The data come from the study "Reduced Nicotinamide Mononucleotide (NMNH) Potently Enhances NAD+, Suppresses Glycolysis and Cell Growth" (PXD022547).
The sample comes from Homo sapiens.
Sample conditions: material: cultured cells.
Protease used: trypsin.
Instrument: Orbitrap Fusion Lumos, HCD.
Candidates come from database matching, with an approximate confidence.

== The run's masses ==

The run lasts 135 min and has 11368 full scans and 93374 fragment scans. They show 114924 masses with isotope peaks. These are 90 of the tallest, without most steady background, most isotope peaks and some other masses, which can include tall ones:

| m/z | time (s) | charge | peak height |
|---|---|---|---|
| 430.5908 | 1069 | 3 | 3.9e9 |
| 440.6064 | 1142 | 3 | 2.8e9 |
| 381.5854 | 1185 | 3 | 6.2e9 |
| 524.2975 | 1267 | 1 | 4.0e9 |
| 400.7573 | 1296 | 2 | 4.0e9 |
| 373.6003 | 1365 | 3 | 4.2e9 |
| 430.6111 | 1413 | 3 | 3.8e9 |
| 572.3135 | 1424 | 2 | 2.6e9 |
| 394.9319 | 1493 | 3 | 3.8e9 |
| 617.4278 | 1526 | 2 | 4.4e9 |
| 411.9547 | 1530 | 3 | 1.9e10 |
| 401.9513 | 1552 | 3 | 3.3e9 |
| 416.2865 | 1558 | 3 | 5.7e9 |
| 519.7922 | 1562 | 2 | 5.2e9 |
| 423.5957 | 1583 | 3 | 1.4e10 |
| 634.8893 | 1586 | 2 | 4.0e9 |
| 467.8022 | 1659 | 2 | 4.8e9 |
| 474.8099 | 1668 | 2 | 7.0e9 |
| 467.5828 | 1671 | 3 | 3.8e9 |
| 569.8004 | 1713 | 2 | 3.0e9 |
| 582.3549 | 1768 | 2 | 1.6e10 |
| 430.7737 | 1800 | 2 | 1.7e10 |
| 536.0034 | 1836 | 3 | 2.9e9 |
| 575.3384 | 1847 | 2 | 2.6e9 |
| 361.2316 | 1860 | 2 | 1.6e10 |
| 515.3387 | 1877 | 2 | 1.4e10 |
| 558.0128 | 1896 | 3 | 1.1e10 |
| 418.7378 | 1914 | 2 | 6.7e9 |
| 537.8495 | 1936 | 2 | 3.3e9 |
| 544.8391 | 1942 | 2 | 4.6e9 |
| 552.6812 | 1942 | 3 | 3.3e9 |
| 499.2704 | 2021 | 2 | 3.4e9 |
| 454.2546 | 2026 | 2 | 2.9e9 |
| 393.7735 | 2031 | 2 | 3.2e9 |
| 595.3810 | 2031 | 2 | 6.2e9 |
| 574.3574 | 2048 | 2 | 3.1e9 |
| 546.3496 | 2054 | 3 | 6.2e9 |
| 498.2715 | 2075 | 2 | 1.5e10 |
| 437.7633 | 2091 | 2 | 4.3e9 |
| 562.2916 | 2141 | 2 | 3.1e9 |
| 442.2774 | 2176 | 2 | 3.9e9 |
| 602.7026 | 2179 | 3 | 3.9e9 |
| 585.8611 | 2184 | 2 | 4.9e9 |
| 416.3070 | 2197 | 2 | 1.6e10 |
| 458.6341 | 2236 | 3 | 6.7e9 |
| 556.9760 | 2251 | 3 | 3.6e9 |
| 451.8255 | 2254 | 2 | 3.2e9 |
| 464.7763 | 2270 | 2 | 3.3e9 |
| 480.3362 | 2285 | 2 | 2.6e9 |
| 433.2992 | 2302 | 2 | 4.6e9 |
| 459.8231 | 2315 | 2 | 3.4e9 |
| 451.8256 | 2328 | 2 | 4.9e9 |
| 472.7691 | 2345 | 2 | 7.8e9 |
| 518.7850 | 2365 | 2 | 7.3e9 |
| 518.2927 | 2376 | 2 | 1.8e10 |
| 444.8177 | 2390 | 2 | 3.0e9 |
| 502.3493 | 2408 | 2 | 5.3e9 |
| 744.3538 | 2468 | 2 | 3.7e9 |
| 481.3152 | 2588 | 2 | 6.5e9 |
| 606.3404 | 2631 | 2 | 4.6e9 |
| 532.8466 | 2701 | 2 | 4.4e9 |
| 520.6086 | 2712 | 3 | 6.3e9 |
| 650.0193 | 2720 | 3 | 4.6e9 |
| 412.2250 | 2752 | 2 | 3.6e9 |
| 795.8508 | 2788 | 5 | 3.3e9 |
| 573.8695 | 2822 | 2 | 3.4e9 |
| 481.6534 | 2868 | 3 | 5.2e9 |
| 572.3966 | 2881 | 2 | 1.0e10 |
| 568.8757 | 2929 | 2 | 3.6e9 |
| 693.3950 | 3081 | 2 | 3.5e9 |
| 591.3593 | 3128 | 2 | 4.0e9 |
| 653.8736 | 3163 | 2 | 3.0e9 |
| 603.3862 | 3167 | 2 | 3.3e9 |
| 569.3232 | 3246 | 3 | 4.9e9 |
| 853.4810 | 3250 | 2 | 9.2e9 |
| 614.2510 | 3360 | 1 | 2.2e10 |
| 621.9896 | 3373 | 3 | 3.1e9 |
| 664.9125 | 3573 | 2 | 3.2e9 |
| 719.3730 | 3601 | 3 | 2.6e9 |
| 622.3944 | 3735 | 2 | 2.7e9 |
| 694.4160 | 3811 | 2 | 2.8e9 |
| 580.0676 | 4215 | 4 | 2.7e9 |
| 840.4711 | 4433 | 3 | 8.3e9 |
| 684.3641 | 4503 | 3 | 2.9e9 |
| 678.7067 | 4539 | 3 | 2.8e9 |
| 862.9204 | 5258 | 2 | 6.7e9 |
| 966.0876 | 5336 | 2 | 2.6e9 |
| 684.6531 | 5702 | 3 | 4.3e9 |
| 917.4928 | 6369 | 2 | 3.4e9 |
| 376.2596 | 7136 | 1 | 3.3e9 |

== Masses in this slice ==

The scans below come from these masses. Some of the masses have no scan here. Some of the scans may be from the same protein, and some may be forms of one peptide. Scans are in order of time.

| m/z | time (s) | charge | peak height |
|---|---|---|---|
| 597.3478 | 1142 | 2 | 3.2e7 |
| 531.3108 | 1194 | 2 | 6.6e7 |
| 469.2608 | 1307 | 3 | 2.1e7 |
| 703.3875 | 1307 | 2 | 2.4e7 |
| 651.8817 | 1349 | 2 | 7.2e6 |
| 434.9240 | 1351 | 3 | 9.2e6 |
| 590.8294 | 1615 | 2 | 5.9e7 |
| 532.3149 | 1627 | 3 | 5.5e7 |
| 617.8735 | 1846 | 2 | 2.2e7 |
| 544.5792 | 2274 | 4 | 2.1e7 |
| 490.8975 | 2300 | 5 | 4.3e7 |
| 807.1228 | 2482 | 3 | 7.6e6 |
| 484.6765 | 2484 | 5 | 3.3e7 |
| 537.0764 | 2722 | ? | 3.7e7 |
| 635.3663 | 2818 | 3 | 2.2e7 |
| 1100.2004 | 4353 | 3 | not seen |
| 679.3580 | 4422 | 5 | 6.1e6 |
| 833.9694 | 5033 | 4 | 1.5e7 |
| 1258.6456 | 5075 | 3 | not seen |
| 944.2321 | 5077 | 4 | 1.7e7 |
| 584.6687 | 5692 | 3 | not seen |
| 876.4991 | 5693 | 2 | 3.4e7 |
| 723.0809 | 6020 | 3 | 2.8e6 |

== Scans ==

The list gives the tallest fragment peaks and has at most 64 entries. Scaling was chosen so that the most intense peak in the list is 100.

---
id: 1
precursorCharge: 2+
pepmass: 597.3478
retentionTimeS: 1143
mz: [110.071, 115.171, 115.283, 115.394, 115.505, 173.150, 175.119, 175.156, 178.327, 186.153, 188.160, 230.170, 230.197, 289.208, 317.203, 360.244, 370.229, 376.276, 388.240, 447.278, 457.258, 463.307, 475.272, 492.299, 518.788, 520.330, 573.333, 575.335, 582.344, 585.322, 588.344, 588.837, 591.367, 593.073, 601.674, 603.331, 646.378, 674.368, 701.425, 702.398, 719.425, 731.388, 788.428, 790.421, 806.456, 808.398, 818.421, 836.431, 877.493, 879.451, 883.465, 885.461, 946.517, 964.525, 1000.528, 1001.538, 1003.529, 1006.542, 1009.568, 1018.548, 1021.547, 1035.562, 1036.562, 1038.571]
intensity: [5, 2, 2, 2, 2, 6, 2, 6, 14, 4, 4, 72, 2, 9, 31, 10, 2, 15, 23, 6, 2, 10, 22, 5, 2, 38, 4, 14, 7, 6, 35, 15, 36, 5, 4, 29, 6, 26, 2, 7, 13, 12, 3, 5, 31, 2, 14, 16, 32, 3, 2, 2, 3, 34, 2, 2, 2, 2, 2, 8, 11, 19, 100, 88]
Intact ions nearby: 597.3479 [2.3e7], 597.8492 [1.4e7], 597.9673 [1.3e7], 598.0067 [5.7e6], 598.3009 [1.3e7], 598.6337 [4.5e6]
Assignments: tag ion (230.17); a1+ (289.21); b1+ (317.20); a2+ (360.24); b2-H2O+ (370.23); y1+ (376.28); b2+ (388.24); a3+ (447.28); b3-H2O+ (457.26); y2+ (463.31); b3+ (475.27); y3+ (520.33); a4+ (575.34); b4-H2O+ (585.32); precursor-H2O++ (588.34); precursor-NH3++ (588.84); y4+ (591.37); b4+ (603.33); a5+ (646.38); b5+ (674.37); y5-NH3+ (702.40); y5+ (719.43); b6+ (731.39); y6+ (806.46); b7+ (818.42); y7+ (877.49)
Peptide call: (+229.16)-SASQAGSK(+229.16) (0.99)
From: Centromere protein V (CENPV, Q7Z7K6)

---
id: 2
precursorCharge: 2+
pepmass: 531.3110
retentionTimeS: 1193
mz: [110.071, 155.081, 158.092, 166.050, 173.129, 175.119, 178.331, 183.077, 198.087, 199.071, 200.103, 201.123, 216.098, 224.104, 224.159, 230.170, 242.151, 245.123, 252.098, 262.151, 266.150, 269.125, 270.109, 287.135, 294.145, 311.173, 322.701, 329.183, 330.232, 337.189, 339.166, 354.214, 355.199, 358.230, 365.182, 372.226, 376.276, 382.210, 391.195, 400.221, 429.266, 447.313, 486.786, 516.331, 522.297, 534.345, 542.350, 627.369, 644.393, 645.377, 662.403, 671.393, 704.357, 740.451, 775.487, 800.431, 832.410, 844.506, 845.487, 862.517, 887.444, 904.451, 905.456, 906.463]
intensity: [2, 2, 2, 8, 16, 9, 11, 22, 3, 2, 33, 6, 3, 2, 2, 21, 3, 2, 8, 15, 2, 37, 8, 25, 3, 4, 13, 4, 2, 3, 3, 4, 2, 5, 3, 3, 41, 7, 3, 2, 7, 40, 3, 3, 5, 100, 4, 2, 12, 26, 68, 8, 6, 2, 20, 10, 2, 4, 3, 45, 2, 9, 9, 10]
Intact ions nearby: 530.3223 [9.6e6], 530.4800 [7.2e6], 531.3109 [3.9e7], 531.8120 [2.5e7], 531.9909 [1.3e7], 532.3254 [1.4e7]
Assignments: int SL-CO (173.13); b2-NH3+ (183.08); int QS-H2O (198.09); b2+ (200.10); int SL (201.12); int QS (216.10); tag ion (230.17); int LQ (242.15); b3-H2O+ (269.13); b3-NH3+ (270.11); b3+ (287.14); int QSL-H2O (311.17); y4-H2O++ (322.70); int QSL (329.18); a4+ (372.23); y1+ (376.28); b4-H2O+ (382.21); b4+ (400.22); y2+ (447.31); y7-H2O++ (486.79); y3-H2O+ (516.33); y3+ (534.35); y4-H2O+ (644.39); y4-NH3+ (645.38); y4+ (662.40); y5+ (775.49); y6-H2O+ (844.51); y6-NH3+ (845.49); y6+ (862.52)
Peptide call: AQSLQSAK(+229.16) (0.99)
From: Periplakin (PPL, O60437)

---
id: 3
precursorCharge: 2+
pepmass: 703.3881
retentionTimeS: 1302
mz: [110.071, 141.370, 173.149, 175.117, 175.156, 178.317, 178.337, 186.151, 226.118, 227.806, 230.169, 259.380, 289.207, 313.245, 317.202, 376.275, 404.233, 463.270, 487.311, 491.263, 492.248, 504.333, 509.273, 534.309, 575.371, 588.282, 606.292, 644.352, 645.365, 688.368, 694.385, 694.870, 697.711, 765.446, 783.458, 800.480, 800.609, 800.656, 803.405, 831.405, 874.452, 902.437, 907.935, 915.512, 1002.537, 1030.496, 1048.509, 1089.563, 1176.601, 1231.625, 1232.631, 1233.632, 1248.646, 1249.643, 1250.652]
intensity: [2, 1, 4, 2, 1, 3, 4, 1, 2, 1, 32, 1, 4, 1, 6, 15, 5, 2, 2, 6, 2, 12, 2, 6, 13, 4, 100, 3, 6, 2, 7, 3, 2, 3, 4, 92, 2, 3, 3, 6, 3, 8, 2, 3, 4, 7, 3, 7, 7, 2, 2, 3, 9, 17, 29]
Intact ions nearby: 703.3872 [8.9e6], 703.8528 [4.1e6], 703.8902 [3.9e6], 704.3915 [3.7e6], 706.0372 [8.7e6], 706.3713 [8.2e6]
Assignments: int PQ (226.12); tag ion (230.17); a1+ (289.21); b1+ (317.20); y1+ (376.28); b2+ (404.23); a3+ (463.27); y2-NH3+ (487.31); b3+ (491.26); y2+ (504.33); y3+ (575.37); b4-H2O+ (588.28); b4+ (606.29); precursor-H2O++ (694.39); precursor-NH3++ (694.87); y5-NH3+ (783.46); y5+ (800.48); a6+ (803.41); b6+ (831.41); b7+ (902.44); y6+ (915.51); y7+ (1002.54); b8+ (1030.50); y8+ (1089.56)
Peptide call: (+229.16)-SSSDPQAQK(+229.16) (0.99)
From: Heat shock 70 kDa protein 14 (HSPA14, Q0VDF9)

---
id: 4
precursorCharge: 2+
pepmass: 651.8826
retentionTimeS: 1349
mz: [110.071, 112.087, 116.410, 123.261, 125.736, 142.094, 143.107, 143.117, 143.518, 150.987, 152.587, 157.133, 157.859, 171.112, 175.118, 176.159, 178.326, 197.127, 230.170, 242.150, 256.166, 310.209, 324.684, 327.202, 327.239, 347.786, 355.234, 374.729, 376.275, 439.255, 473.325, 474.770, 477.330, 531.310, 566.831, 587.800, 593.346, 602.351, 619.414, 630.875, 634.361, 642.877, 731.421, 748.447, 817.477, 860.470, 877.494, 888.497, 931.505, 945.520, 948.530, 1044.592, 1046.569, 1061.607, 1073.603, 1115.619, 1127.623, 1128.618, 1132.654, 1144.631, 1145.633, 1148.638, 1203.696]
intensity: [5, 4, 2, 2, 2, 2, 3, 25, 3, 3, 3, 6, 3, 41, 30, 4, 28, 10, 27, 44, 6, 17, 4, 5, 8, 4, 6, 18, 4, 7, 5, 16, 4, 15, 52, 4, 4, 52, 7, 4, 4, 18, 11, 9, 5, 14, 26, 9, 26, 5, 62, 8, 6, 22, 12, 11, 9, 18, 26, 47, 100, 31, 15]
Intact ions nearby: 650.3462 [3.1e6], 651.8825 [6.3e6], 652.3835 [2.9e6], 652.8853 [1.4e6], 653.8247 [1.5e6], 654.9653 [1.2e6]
Assignments: imm R-NH3 (112.09); a2+ (143.12); b2+ (171.11); y1+ (175.12); tag ion (230.17); b3+ (242.15); int AAL (256.17); int AALA (327.20); a4+ (327.24); b4+ (355.23); y5++ (439.26); y6++ (474.77); y7++ (531.31); y8++ (566.83); y9-H2O++ (593.35); y9++ (602.35); y3+ (619.41); precursor-H2O++ (642.88); y4-NH3+ (731.42); y4+ (748.45); y5-NH3+ (860.47); y5+ (877.49); y6-NH3+ (931.51); y6+ (948.53); y7-NH3+ (1044.59); y7+ (1061.61); y8-NH3+ (1115.62); y8+ (1132.65); y9+ (1203.70)
Peptide call: VAALAEEK(+229.16)SR (0.99)
From: Periplakin (PPL, O60437)

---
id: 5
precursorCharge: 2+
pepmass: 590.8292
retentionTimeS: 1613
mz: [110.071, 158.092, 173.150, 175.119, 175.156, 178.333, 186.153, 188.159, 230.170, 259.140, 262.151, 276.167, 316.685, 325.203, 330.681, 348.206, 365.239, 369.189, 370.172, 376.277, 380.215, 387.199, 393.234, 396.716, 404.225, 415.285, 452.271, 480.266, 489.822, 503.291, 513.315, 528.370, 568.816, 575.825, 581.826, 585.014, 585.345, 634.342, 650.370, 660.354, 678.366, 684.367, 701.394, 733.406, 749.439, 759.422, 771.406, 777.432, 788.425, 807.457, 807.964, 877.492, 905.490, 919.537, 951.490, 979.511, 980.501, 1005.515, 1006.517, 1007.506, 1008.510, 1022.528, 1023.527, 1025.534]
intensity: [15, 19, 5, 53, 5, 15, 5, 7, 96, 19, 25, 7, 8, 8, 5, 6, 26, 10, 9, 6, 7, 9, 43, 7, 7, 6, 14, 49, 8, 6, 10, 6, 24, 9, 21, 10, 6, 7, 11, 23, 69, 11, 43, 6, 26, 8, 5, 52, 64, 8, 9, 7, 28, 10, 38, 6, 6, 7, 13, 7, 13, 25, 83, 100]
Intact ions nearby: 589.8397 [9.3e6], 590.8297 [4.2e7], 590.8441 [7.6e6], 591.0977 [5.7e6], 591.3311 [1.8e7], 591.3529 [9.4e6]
Assignments: y1-NH3+ (158.09); y1+ (175.12); tag ion (230.17); y2-NH3+ (259.14); y2+ (276.17); a1+ (365.24); y3-NH3+ (387.20); b1+ (393.23); y3+ (404.23); a2+ (452.27); b2+ (480.27); y4+ (503.29); precursor-H2O++ (581.83); a4+ (650.37); b4-H2O+ (660.35); b4+ (678.37); y6-NH3+ (684.37); y6+ (701.39); a5+ (749.44); b5-H2O+ (759.42); y7-NH3+ (771.41); b5+ (777.43); y7+ (788.43); a6+ (877.49); b6+ (905.49)
Peptide call: (+229.16)-YSPTVQTR (0.99)
From: Periplakin (PPL, O60437)

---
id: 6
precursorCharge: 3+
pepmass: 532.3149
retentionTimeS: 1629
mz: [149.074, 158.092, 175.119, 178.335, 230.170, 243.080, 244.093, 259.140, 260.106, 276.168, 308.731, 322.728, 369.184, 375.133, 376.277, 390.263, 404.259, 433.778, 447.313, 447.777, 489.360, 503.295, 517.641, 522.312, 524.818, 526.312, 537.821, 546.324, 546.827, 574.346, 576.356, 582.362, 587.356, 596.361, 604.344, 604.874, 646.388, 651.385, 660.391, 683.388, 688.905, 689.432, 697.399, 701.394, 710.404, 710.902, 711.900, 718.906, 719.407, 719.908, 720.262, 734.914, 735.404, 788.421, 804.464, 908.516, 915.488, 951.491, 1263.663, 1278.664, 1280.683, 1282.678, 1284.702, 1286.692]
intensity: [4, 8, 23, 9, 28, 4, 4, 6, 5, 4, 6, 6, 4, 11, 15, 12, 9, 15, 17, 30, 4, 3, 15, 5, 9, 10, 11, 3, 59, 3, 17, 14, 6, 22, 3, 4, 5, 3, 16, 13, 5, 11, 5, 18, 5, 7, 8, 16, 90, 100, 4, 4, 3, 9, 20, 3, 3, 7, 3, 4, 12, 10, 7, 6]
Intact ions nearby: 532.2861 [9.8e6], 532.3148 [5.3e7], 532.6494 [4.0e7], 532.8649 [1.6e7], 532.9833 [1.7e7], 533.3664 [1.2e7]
Against scan 5, this peptide measures about 414.28 Da heavier. The peaks in common include scan 5's y1+, y2+, y4+, y6+ and y7+.
Assignments: y1-NH3+ (158.09); y1+ (175.12); tag ion (230.17); y2-NH3+ (259.14); y2+ (276.17); b2++ (322.73); b3++ (404.26); b4++ (447.78); y4+ (503.30); precursor-H2O+++ (526.31); b6-H2O++ (537.82); b6++ (546.83); b7-H2O++ (587.36); b7++ (596.36); y5+ (604.34); b8-H2O++ (651.39); b8++ (660.39); y6-H2O+ (683.39); y6+ (701.39); y7+ (788.42); y8+ (951.49)
Peptide call: (+229.16)-GK(+229.16)YSPTVQTR (0.99)
From: Periplakin (PPL, O60437)

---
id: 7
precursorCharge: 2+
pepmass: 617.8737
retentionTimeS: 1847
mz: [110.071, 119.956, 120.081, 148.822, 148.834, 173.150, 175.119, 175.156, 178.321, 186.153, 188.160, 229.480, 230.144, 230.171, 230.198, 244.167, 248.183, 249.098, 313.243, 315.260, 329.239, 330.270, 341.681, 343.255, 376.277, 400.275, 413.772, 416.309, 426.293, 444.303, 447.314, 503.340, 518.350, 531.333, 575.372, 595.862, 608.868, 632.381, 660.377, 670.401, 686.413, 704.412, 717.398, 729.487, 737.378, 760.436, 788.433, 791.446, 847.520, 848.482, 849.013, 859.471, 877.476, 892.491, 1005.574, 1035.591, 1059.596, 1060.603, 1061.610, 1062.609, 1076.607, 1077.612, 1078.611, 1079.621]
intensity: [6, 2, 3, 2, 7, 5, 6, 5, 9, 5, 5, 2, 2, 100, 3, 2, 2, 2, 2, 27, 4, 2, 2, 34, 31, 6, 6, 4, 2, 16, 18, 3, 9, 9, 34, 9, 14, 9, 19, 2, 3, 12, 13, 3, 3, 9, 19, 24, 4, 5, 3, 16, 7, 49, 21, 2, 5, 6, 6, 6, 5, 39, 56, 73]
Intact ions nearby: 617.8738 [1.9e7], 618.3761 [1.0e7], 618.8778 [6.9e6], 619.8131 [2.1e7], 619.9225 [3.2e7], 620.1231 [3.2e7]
Assignments: tag ion (230.17); a1+ (315.26); b1+ (343.26); y1+ (376.28); a2+ (416.31); b2-H2O+ (426.29); b2+ (444.30); y2+ (447.31); a3+ (503.34); y3+ (518.35); b3+ (531.33); y4+ (575.37); precursor-H2O++ (608.87); a4+ (632.38); b4+ (660.38); y5-H2O+ (686.41); y5+ (704.41); b5+ (717.40); a6+ (760.44); b6+ (788.43); y6+ (791.45); b7+ (859.47); y7+ (892.49)
Peptide call: (+229.16)-LTSEGAAK(+229.16) (0.99)
From: Centromere protein V (CENPV, Q7Z7K6)

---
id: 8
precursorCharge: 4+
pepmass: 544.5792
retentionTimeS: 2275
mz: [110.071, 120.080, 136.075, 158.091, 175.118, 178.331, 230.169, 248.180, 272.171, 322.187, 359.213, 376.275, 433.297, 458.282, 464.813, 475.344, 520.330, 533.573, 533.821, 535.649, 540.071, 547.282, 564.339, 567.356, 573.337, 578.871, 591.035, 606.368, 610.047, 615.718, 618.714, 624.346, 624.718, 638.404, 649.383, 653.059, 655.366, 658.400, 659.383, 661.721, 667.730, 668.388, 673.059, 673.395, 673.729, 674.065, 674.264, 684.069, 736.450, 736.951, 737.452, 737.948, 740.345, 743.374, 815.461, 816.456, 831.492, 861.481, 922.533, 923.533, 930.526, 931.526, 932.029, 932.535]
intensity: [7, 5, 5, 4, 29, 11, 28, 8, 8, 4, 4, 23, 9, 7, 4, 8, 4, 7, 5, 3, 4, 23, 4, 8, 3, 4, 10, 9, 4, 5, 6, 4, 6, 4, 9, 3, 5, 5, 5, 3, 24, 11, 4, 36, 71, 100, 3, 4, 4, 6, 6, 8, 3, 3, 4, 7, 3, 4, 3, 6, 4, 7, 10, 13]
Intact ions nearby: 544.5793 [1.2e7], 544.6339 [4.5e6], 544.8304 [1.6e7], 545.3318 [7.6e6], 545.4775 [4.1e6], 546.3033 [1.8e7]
Assignments: y1-NH3+ (158.09); y1+ (175.12); tag ion (230.17); b1+ (359.21); b2+ (458.28); b4++ (464.81); y10+++ (535.65); precursor-H2O++++ (540.07); y5+ (547.28); b9+++ (567.36); y11+++ (573.34); b6++ (578.87); b10+++ (591.04); y12+++ (606.37); y9++ (624.35); b11+++ (624.72); b12+++ (667.73)
Peptide call: (+229.16)-EVLK(+229.16)VEK(+229.16)DAATER (0.99)
From: Periplakin (PPL, O60437)

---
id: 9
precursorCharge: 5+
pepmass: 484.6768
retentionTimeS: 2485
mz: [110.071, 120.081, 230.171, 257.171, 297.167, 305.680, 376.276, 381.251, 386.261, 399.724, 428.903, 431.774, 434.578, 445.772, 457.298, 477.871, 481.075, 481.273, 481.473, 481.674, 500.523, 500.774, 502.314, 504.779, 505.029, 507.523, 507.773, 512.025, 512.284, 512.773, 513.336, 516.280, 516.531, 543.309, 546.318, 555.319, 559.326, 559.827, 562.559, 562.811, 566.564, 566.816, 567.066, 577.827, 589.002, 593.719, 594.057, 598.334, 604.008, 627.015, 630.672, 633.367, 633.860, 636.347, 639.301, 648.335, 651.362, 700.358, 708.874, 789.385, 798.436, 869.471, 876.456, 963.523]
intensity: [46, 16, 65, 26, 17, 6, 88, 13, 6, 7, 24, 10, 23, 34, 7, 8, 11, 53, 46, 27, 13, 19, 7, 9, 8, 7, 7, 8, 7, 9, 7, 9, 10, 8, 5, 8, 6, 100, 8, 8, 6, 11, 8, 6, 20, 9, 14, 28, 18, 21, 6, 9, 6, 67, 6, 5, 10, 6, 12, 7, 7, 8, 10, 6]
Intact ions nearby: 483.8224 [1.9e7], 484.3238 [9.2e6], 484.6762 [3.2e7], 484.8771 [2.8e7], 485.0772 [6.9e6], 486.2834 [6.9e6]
Assignments: imm H (110.07); imm F (120.08); tag ion (230.17); y2++ (257.17); y3-NH3++ (305.68); y1+ (376.28); b3++ (381.25); y8+++ (434.58); b4++ (445.77); precursor-H2O^5 (481.08); precursor-NH3^5 (481.27); precursor-NH3^5 M+1 (481.47); precursor-NH3^5 M+2 (481.67); b5++ (502.31); y6-H2O++ (512.28); y6-NH3++ (512.77); y2+ (513.34); b10+++ (555.32); b6++ (559.83); y7++ (577.83); b11+++ (598.33); b7++ (633.37); b12+++ (636.35); y8++ (651.36); y9-NH3++ (700.36); y9++ (708.87)
Peptide call: (+229.16)-SSK(+229.16)ELDFLREENHK(+229.16) (0.99)
From: Periplakin (PPL, O60437)

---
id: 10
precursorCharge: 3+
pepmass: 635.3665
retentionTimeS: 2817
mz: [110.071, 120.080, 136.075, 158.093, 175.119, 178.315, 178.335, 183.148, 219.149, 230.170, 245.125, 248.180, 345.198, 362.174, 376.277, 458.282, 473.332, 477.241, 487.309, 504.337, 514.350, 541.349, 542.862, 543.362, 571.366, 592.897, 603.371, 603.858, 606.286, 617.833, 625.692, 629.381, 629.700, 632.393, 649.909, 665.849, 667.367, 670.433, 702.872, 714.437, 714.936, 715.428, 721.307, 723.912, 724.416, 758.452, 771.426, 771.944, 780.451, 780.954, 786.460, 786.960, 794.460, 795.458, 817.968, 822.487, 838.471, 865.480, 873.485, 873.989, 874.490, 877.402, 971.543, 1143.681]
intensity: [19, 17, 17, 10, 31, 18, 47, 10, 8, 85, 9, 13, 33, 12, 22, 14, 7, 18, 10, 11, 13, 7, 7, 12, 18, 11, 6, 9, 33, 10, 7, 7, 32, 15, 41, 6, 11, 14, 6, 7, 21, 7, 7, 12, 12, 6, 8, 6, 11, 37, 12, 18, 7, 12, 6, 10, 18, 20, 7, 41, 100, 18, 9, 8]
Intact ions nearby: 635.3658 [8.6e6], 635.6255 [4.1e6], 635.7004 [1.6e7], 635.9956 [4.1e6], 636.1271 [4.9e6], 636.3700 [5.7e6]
Assignments: y1-NH3+ (158.09); y1+ (175.12); tag ion (230.17); y2-NH3+ (245.13); b1+ (345.20); b2+ (458.28); y5+ (477.24); b5++ (514.35); b6++ (542.86); b3+ (571.37); y6+ (606.29); y10++ (617.83); int K(+229.16)GVD (629.38); precursor-NH3+++ (629.70); b8++ (649.91); y11++ (667.37); b4+ (670.43); b9++ (714.44); y7+ (721.31); y12++ (723.91); y12++ M+1 (724.42); y13-NH3++ (771.94); y13++ (780.45); b11++ (786.46); b11++ M+1 (786.96); b13++ (865.48); y9+ (877.40)
Peptide call: (+229.16)-DILVK(+229.16)GVDESGASR (0.99)
From: Heat shock 70 kDa protein 14 (HSPA14, Q0VDF9)

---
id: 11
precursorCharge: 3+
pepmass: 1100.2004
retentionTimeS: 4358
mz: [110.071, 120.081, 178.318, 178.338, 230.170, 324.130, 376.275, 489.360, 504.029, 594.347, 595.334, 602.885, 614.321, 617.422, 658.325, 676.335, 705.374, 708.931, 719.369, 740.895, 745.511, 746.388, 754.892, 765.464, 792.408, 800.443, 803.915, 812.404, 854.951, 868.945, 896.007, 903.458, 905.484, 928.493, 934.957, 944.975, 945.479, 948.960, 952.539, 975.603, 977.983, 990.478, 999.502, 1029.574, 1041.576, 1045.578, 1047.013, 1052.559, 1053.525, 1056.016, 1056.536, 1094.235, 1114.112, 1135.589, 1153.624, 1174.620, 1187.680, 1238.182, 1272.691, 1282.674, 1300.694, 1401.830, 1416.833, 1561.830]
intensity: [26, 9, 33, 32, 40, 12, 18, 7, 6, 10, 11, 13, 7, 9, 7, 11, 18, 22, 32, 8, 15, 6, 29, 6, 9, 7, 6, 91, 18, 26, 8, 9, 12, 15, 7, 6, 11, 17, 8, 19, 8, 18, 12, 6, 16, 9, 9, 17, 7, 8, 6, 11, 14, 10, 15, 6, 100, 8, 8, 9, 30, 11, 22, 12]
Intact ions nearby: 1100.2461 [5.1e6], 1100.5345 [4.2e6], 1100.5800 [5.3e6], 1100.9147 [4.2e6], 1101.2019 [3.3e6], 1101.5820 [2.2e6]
Assignments: -
Peptide call: no confident match

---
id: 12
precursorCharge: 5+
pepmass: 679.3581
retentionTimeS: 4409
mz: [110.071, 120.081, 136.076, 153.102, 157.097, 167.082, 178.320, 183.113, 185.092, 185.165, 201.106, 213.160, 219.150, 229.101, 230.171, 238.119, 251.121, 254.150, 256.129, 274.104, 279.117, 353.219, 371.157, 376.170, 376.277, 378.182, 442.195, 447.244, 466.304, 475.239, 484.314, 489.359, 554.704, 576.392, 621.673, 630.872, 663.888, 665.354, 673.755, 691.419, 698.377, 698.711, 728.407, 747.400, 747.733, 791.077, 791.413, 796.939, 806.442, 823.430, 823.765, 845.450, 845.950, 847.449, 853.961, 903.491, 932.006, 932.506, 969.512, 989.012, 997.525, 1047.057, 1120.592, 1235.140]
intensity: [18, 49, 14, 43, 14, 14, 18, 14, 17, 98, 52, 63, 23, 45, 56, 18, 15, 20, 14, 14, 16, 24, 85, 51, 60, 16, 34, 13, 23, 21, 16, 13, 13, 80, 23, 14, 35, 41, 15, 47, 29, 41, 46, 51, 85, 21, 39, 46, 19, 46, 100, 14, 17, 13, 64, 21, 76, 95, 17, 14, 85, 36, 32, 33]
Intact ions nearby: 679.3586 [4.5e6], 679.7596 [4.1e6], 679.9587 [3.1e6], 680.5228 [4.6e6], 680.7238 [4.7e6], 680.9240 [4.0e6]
Assignments: -
Peptide call: no peptide assigned

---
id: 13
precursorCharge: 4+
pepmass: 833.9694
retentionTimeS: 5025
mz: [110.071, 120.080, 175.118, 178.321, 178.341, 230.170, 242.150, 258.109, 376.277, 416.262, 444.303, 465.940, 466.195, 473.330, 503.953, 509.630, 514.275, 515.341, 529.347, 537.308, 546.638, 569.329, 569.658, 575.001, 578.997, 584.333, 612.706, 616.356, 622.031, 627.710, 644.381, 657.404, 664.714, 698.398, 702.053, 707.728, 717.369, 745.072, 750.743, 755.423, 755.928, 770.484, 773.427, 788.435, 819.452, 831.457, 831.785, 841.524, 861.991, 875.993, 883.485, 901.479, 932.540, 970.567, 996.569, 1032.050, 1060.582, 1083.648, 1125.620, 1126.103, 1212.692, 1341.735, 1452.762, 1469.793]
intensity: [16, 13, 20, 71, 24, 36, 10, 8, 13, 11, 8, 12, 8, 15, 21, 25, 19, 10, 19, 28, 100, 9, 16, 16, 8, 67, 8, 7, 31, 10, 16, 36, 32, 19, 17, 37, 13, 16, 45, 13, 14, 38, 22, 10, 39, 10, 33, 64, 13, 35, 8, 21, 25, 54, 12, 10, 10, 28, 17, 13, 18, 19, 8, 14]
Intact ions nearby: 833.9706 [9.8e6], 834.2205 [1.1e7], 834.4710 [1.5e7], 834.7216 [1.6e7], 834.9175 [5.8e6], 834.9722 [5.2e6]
Assignments: imm H (110.07); y1+ (175.12); tag ion (230.17); int QL (242.15); int EQ (258.11); y3+ (416.26); b2+ (444.30); b8+++ (465.94); b9+++ (503.95); b3+ (515.34); y4+ (529.35); b10+++ (546.64); b11+++ (584.33); b12+++ (622.03); b4+ (644.38); y5+ (657.40); b13+++ (664.71); b8++ (698.40); b14+++ (707.73); b15+++ (750.74); b9++ (755.42); b9++ M+1 (755.93); y6+ (770.48); b5+ (773.43); b16+++ (788.44); b10++ (819.45); b17+++ (831.46); y7+ (841.52); b11++ (875.99); b6-H2O+ (883.49); b6+ (901.48); b12++ (932.54); y8+ (970.57); b13++ (996.57); y9+ (1083.65); b15++ (1125.62); y10+ (1212.69); y11+ (1341.74); y12-NH3+ (1452.76); y12+ (1469.79)
Peptide call: (+229.16)-TLAEEQHK(+229.16)NQLLQEELEALQLQLR (0.99)
From: Periplakin (PPL, O60437)

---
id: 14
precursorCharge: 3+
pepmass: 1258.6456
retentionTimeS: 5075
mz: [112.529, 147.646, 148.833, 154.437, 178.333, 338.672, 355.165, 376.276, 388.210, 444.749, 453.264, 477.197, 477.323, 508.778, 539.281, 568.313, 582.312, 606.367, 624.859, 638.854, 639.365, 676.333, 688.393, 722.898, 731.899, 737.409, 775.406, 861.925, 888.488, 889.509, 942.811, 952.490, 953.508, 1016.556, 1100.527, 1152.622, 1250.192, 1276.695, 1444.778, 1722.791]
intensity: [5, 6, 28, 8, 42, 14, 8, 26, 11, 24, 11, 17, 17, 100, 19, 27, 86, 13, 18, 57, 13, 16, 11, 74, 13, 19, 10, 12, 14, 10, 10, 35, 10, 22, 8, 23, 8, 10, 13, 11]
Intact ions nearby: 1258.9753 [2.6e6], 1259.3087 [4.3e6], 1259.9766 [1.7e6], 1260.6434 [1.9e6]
Assignments: b4++ (338.67); y1+ (376.28); b5++ (388.21); b6++ (444.75); int PSYE (477.20); y2+ (477.32); b7++ (508.78); b3+ (539.28); b8++ (582.31); y3+ (606.37); b9++ (638.85); b4+ (676.33); b10++ (688.39); b11-H2O++ (722.90); b11++ (731.90); y4+ (737.41); b5+ (775.41); y13++ (861.93); b6+ (888.49); y6+ (952.49); b15-NH3++ (953.51); b7+ (1016.56); y8+ (1152.62); b9+ (1276.70); b11-H2O+ (1444.78)
Peptide call: (+229.16)-GHDHVLQFLVSIPSYEPQETDSLSQMETK(+229.16) (0.99)
From: Periplakin (PPL, O60437)

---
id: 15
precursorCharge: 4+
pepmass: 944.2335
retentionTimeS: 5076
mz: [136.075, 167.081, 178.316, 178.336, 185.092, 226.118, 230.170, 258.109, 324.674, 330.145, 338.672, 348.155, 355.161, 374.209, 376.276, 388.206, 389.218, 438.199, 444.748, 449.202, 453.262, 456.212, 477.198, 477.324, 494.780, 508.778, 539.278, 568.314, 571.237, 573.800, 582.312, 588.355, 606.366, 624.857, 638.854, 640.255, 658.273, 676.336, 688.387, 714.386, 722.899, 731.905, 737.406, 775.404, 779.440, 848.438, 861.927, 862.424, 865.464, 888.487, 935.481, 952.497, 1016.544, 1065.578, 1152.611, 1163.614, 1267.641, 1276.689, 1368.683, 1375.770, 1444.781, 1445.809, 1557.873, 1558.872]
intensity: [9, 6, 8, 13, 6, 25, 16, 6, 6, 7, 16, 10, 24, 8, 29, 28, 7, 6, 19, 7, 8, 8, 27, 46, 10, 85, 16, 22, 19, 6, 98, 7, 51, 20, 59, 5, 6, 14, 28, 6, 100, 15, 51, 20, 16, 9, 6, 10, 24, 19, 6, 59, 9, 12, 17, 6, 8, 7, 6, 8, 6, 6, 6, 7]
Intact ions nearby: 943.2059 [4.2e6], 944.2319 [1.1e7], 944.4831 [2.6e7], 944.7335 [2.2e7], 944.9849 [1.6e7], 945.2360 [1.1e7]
Same neutral mass as scan 14, at another charge and at about the same time. Recurring here: that scan's b11++, y1+, y2+, y3+, y4+, y6+, y8+ and y13++.
Assignments: imm Y (136.08); int PS-H2O (167.08); int PS (185.09); b4+++ (226.12); tag ion (230.17); int QE (258.11); int PSY-H2O (330.15); b4++ (338.67); int PSY (348.16); int EPQ (355.16); y1+ (376.28); b5++ (388.21); int LQF (389.22); b6++ (444.75); int PQET (456.21); int PSYE (477.20); y2+ (477.32); b7++ (508.78); b3+ (539.28); int PQETD (571.24); b8-NH3++ (573.80); b8++ (582.31); y3-H2O+ (588.36); y3+ (606.37); b9++ (638.85); b4+ (676.34); b10++ (688.39); b11-H2O++ (722.90); b11++ (731.91); y4+ (737.41); b5+ (775.40); b12-H2O++ (779.44); y5-NH3+ (848.44); y13++ (861.93); y13++ M+1 (862.42); y5+ (865.46); b6+ (888.49); y6+ (952.50); b7+ (1016.54); y7+ (1065.58); y8+ (1152.61); b8+ (1163.61); y9+ (1267.64); b9+ (1276.69); y10+ (1368.68); b10+ (1375.77); b11-H2O+ (1444.78); b12-H2O+ (1557.87); b12-H2O+ M+1 (1558.87)
Peptide call: (+229.16)-GHDHVLQFLVSIPSYEPQETDSLSQMETK(+229.16) (0.99)
From: Periplakin (PPL, O60437)

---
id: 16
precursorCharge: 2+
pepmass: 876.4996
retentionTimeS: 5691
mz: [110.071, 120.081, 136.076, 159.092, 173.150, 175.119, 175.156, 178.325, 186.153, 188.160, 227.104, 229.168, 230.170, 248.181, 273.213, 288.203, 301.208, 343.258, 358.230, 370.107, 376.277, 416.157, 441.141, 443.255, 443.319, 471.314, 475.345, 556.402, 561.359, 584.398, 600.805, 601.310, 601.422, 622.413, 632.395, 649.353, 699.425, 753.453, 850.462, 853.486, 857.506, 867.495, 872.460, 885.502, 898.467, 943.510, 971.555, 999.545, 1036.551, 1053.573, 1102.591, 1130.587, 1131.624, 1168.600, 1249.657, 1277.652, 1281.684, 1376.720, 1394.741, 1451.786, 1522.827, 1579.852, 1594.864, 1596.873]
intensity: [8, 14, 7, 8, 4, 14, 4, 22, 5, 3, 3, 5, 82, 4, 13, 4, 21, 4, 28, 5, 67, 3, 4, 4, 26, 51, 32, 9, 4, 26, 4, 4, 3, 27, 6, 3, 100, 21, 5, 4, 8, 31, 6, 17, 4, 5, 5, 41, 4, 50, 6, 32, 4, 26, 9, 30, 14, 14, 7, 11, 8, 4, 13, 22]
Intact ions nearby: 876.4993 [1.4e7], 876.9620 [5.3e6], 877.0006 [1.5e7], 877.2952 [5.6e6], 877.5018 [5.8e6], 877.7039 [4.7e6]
Assignments: imm F (120.08); imm W (159.09); tag ion (230.17); a1+ (273.21); b1+ (301.21); b2+ (358.23); y1+ (376.28); int DWN (416.16); a3+ (443.32); b3+ (471.31); y2+ (475.35); a4+ (556.40); b4+ (584.40); y3+ (622.41); b5+ (699.43); y4+ (753.45); y5-NH3+ (850.46); a6+ (857.51); y5+ (867.50); b6+ (885.50); a7+ (971.56); b7+ (999.55); y6-NH3+ (1036.55); y6+ (1053.57); a8+ (1102.59); b8+ (1130.59); y7+ (1168.60); a9+ (1249.66); b9+ (1277.65); y8+ (1281.68); b10+ (1376.72); y10+ (1451.79)
Peptide call: (+229.16)-AGLIDWNMFVK(+229.16) (0.99)
From: Periplakin (PPL, O60437)

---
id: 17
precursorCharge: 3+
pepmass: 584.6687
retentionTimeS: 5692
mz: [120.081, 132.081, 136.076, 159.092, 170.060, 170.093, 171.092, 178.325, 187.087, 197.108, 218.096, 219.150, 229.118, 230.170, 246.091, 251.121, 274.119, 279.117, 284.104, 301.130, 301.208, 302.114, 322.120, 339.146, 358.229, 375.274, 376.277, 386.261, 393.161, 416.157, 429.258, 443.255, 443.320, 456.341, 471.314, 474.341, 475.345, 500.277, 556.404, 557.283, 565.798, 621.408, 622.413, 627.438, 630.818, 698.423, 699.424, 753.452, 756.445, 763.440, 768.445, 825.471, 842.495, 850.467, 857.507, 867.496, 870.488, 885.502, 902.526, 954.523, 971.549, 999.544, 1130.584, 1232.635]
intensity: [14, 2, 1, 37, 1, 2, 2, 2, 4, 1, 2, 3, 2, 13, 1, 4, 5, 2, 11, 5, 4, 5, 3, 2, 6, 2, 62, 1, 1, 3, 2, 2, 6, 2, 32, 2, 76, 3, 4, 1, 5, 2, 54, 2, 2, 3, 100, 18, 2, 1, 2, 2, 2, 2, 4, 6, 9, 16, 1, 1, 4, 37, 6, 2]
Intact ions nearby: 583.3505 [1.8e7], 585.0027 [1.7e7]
The same neutral mass as scan 16, in a different charge state and at about the same time. Recurring here: that scan's b6+, b7+, b8+, y1+, y2+, y3+, y4+ and y5+.
Assignments: imm F (120.08); imm W (159.09); int NM-CO (218.10); int ID (229.12); tag ion (230.17); int NM (246.09); int MF-CO (251.12); int DW-CO (274.12); int MF (279.12); int WN (301.13); b1+ (301.21); int DW (302.11); b2+ (358.23); y1+ (376.28); int NMF (393.16); int DWN (416.16); a3+ (443.32); b3+ (471.31); y2+ (475.35); y3+ (622.41); b5+ (699.42); y4+ (753.45); y5-NH3+ (850.47); a6+ (857.51); y5+ (867.50); b6+ (885.50); a7+ (971.55); b7+ (999.54); b8+ (1130.58)
Peptide call: (+229.16)-AGLIDWNMFVK(+229.16) (0.99)
From: Periplakin (PPL, O60437)

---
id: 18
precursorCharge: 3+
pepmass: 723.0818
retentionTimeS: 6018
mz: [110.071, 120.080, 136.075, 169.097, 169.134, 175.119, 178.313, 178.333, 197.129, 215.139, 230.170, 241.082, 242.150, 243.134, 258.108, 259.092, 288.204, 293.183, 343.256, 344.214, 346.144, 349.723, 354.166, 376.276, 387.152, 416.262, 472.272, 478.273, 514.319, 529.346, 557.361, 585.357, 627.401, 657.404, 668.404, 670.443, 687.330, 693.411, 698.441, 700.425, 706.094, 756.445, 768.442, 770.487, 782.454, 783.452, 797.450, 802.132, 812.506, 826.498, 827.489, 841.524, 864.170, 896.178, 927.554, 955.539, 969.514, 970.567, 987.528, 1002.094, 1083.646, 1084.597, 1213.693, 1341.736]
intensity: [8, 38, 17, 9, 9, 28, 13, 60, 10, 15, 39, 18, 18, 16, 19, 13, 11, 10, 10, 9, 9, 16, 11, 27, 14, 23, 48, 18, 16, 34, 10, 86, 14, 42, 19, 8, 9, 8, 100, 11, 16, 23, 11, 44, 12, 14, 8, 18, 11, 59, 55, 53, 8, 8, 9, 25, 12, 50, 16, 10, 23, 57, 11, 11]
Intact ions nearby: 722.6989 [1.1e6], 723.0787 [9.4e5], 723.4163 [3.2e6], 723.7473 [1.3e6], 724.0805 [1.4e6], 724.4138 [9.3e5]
Against scan 13, this peptide measures about 1165.62 Da lighter. Shared peaks include that scan's y3+, y4+, y5+, y6+, y7+, y8+, y9+ and y11+.
Assignments: y1+ (175.12); int EL-CO (215.14); tag ion (230.17); int EE-H2O (241.08); int QL (242.15); int EL (243.13); int QE (258.11); int EE (259.09); y2+ (288.20); b1+ (344.21); int QEE (387.15); y3+ (416.26); b2+ (472.27); y4+ (529.35); a3+ (557.36); b3+ (585.36); y5+ (657.40); a4+ (670.44); b4+ (698.44); y6+ (770.49); b5+ (826.50); y7+ (841.52); b6+ (955.54); y8+ (970.57); y9+ (1083.65); y11+ (1341.74)
Peptide call: (+229.16)-NQLLQEELEALQLQLR (0.99)
From: Periplakin (PPL, O60437)

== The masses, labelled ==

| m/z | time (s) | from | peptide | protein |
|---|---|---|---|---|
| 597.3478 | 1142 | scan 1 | (+229.16)-SASQAGSK(+229.16) | CENPV |
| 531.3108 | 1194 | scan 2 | AQSLQSAK(+229.16) | PPL |
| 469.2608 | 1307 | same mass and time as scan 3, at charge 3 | (+229.16)-SSSDPQAQK(+229.16) | HSPA14 |
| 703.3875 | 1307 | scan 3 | (+229.16)-SSSDPQAQK(+229.16) | HSPA14 |
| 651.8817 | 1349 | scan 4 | VAALAEEK(+229.16)SR | PPL |
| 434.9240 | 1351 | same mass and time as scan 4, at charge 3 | VAALAEEK(+229.16)SR | PPL |
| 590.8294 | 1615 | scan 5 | (+229.16)-YSPTVQTR | PPL |
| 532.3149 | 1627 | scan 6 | (+229.16)-GK(+229.16)YSPTVQTR | PPL |
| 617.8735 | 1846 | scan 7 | (+229.16)-LTSEGAAK(+229.16) | CENPV |
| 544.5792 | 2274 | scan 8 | (+229.16)-EVLK(+229.16)VEK(+229.16)DAATER | PPL |
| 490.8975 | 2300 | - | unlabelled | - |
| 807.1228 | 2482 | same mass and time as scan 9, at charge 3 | (+229.16)-SSK(+229.16)ELDFLREENHK(+229.16) | PPL |
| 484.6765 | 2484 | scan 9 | (+229.16)-SSK(+229.16)ELDFLREENHK(+229.16) | PPL |
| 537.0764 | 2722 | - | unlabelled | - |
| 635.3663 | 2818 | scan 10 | (+229.16)-DILVK(+229.16)GVDESGASR | HSPA14 |
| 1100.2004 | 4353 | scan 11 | unlabelled | - |
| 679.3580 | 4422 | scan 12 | unlabelled | - |
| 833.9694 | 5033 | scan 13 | (+229.16)-TLAEEQHK(+229.16)NQLLQEELEALQLQLR | PPL |
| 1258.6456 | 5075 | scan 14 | (+229.16)-GHDHVLQFLVSIPSYEPQETDSLSQMETK(+229.16) | PPL |
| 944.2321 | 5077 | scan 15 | (+229.16)-GHDHVLQFLVSIPSYEPQETDSLSQMETK(+229.16) | PPL |
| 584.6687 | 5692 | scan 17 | (+229.16)-AGLIDWNMFVK(+229.16) | PPL |
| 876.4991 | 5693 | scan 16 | (+229.16)-AGLIDWNMFVK(+229.16) | PPL |
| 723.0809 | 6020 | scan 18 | (+229.16)-NQLLQEELEALQLQLR | PPL |

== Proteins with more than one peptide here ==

- Scans 1 and 7: 2 peptides of Centromere protein V (CENPV, Q7Z7K6). These scans cover residues 45-52 and 127-134 of its 275 residues.
- Scans 2, 4, 5, 6, 8, 9, 13, 14, 15, 16, 17 and 18: 10 peptides of Periplakin (PPL, O60437). These scans cover residues 11-20, 722-729, 738-766, 956-979, 1038-1047, 1116-1128, 1554-1567 and 1677-1687 of its 1756 residues.
- Scans 3 and 10: 2 peptides of Heat shock 70 kDa protein 14 (HSPA14, Q0VDF9). These scans cover residues 74-82 and 398-411 of its 509 residues.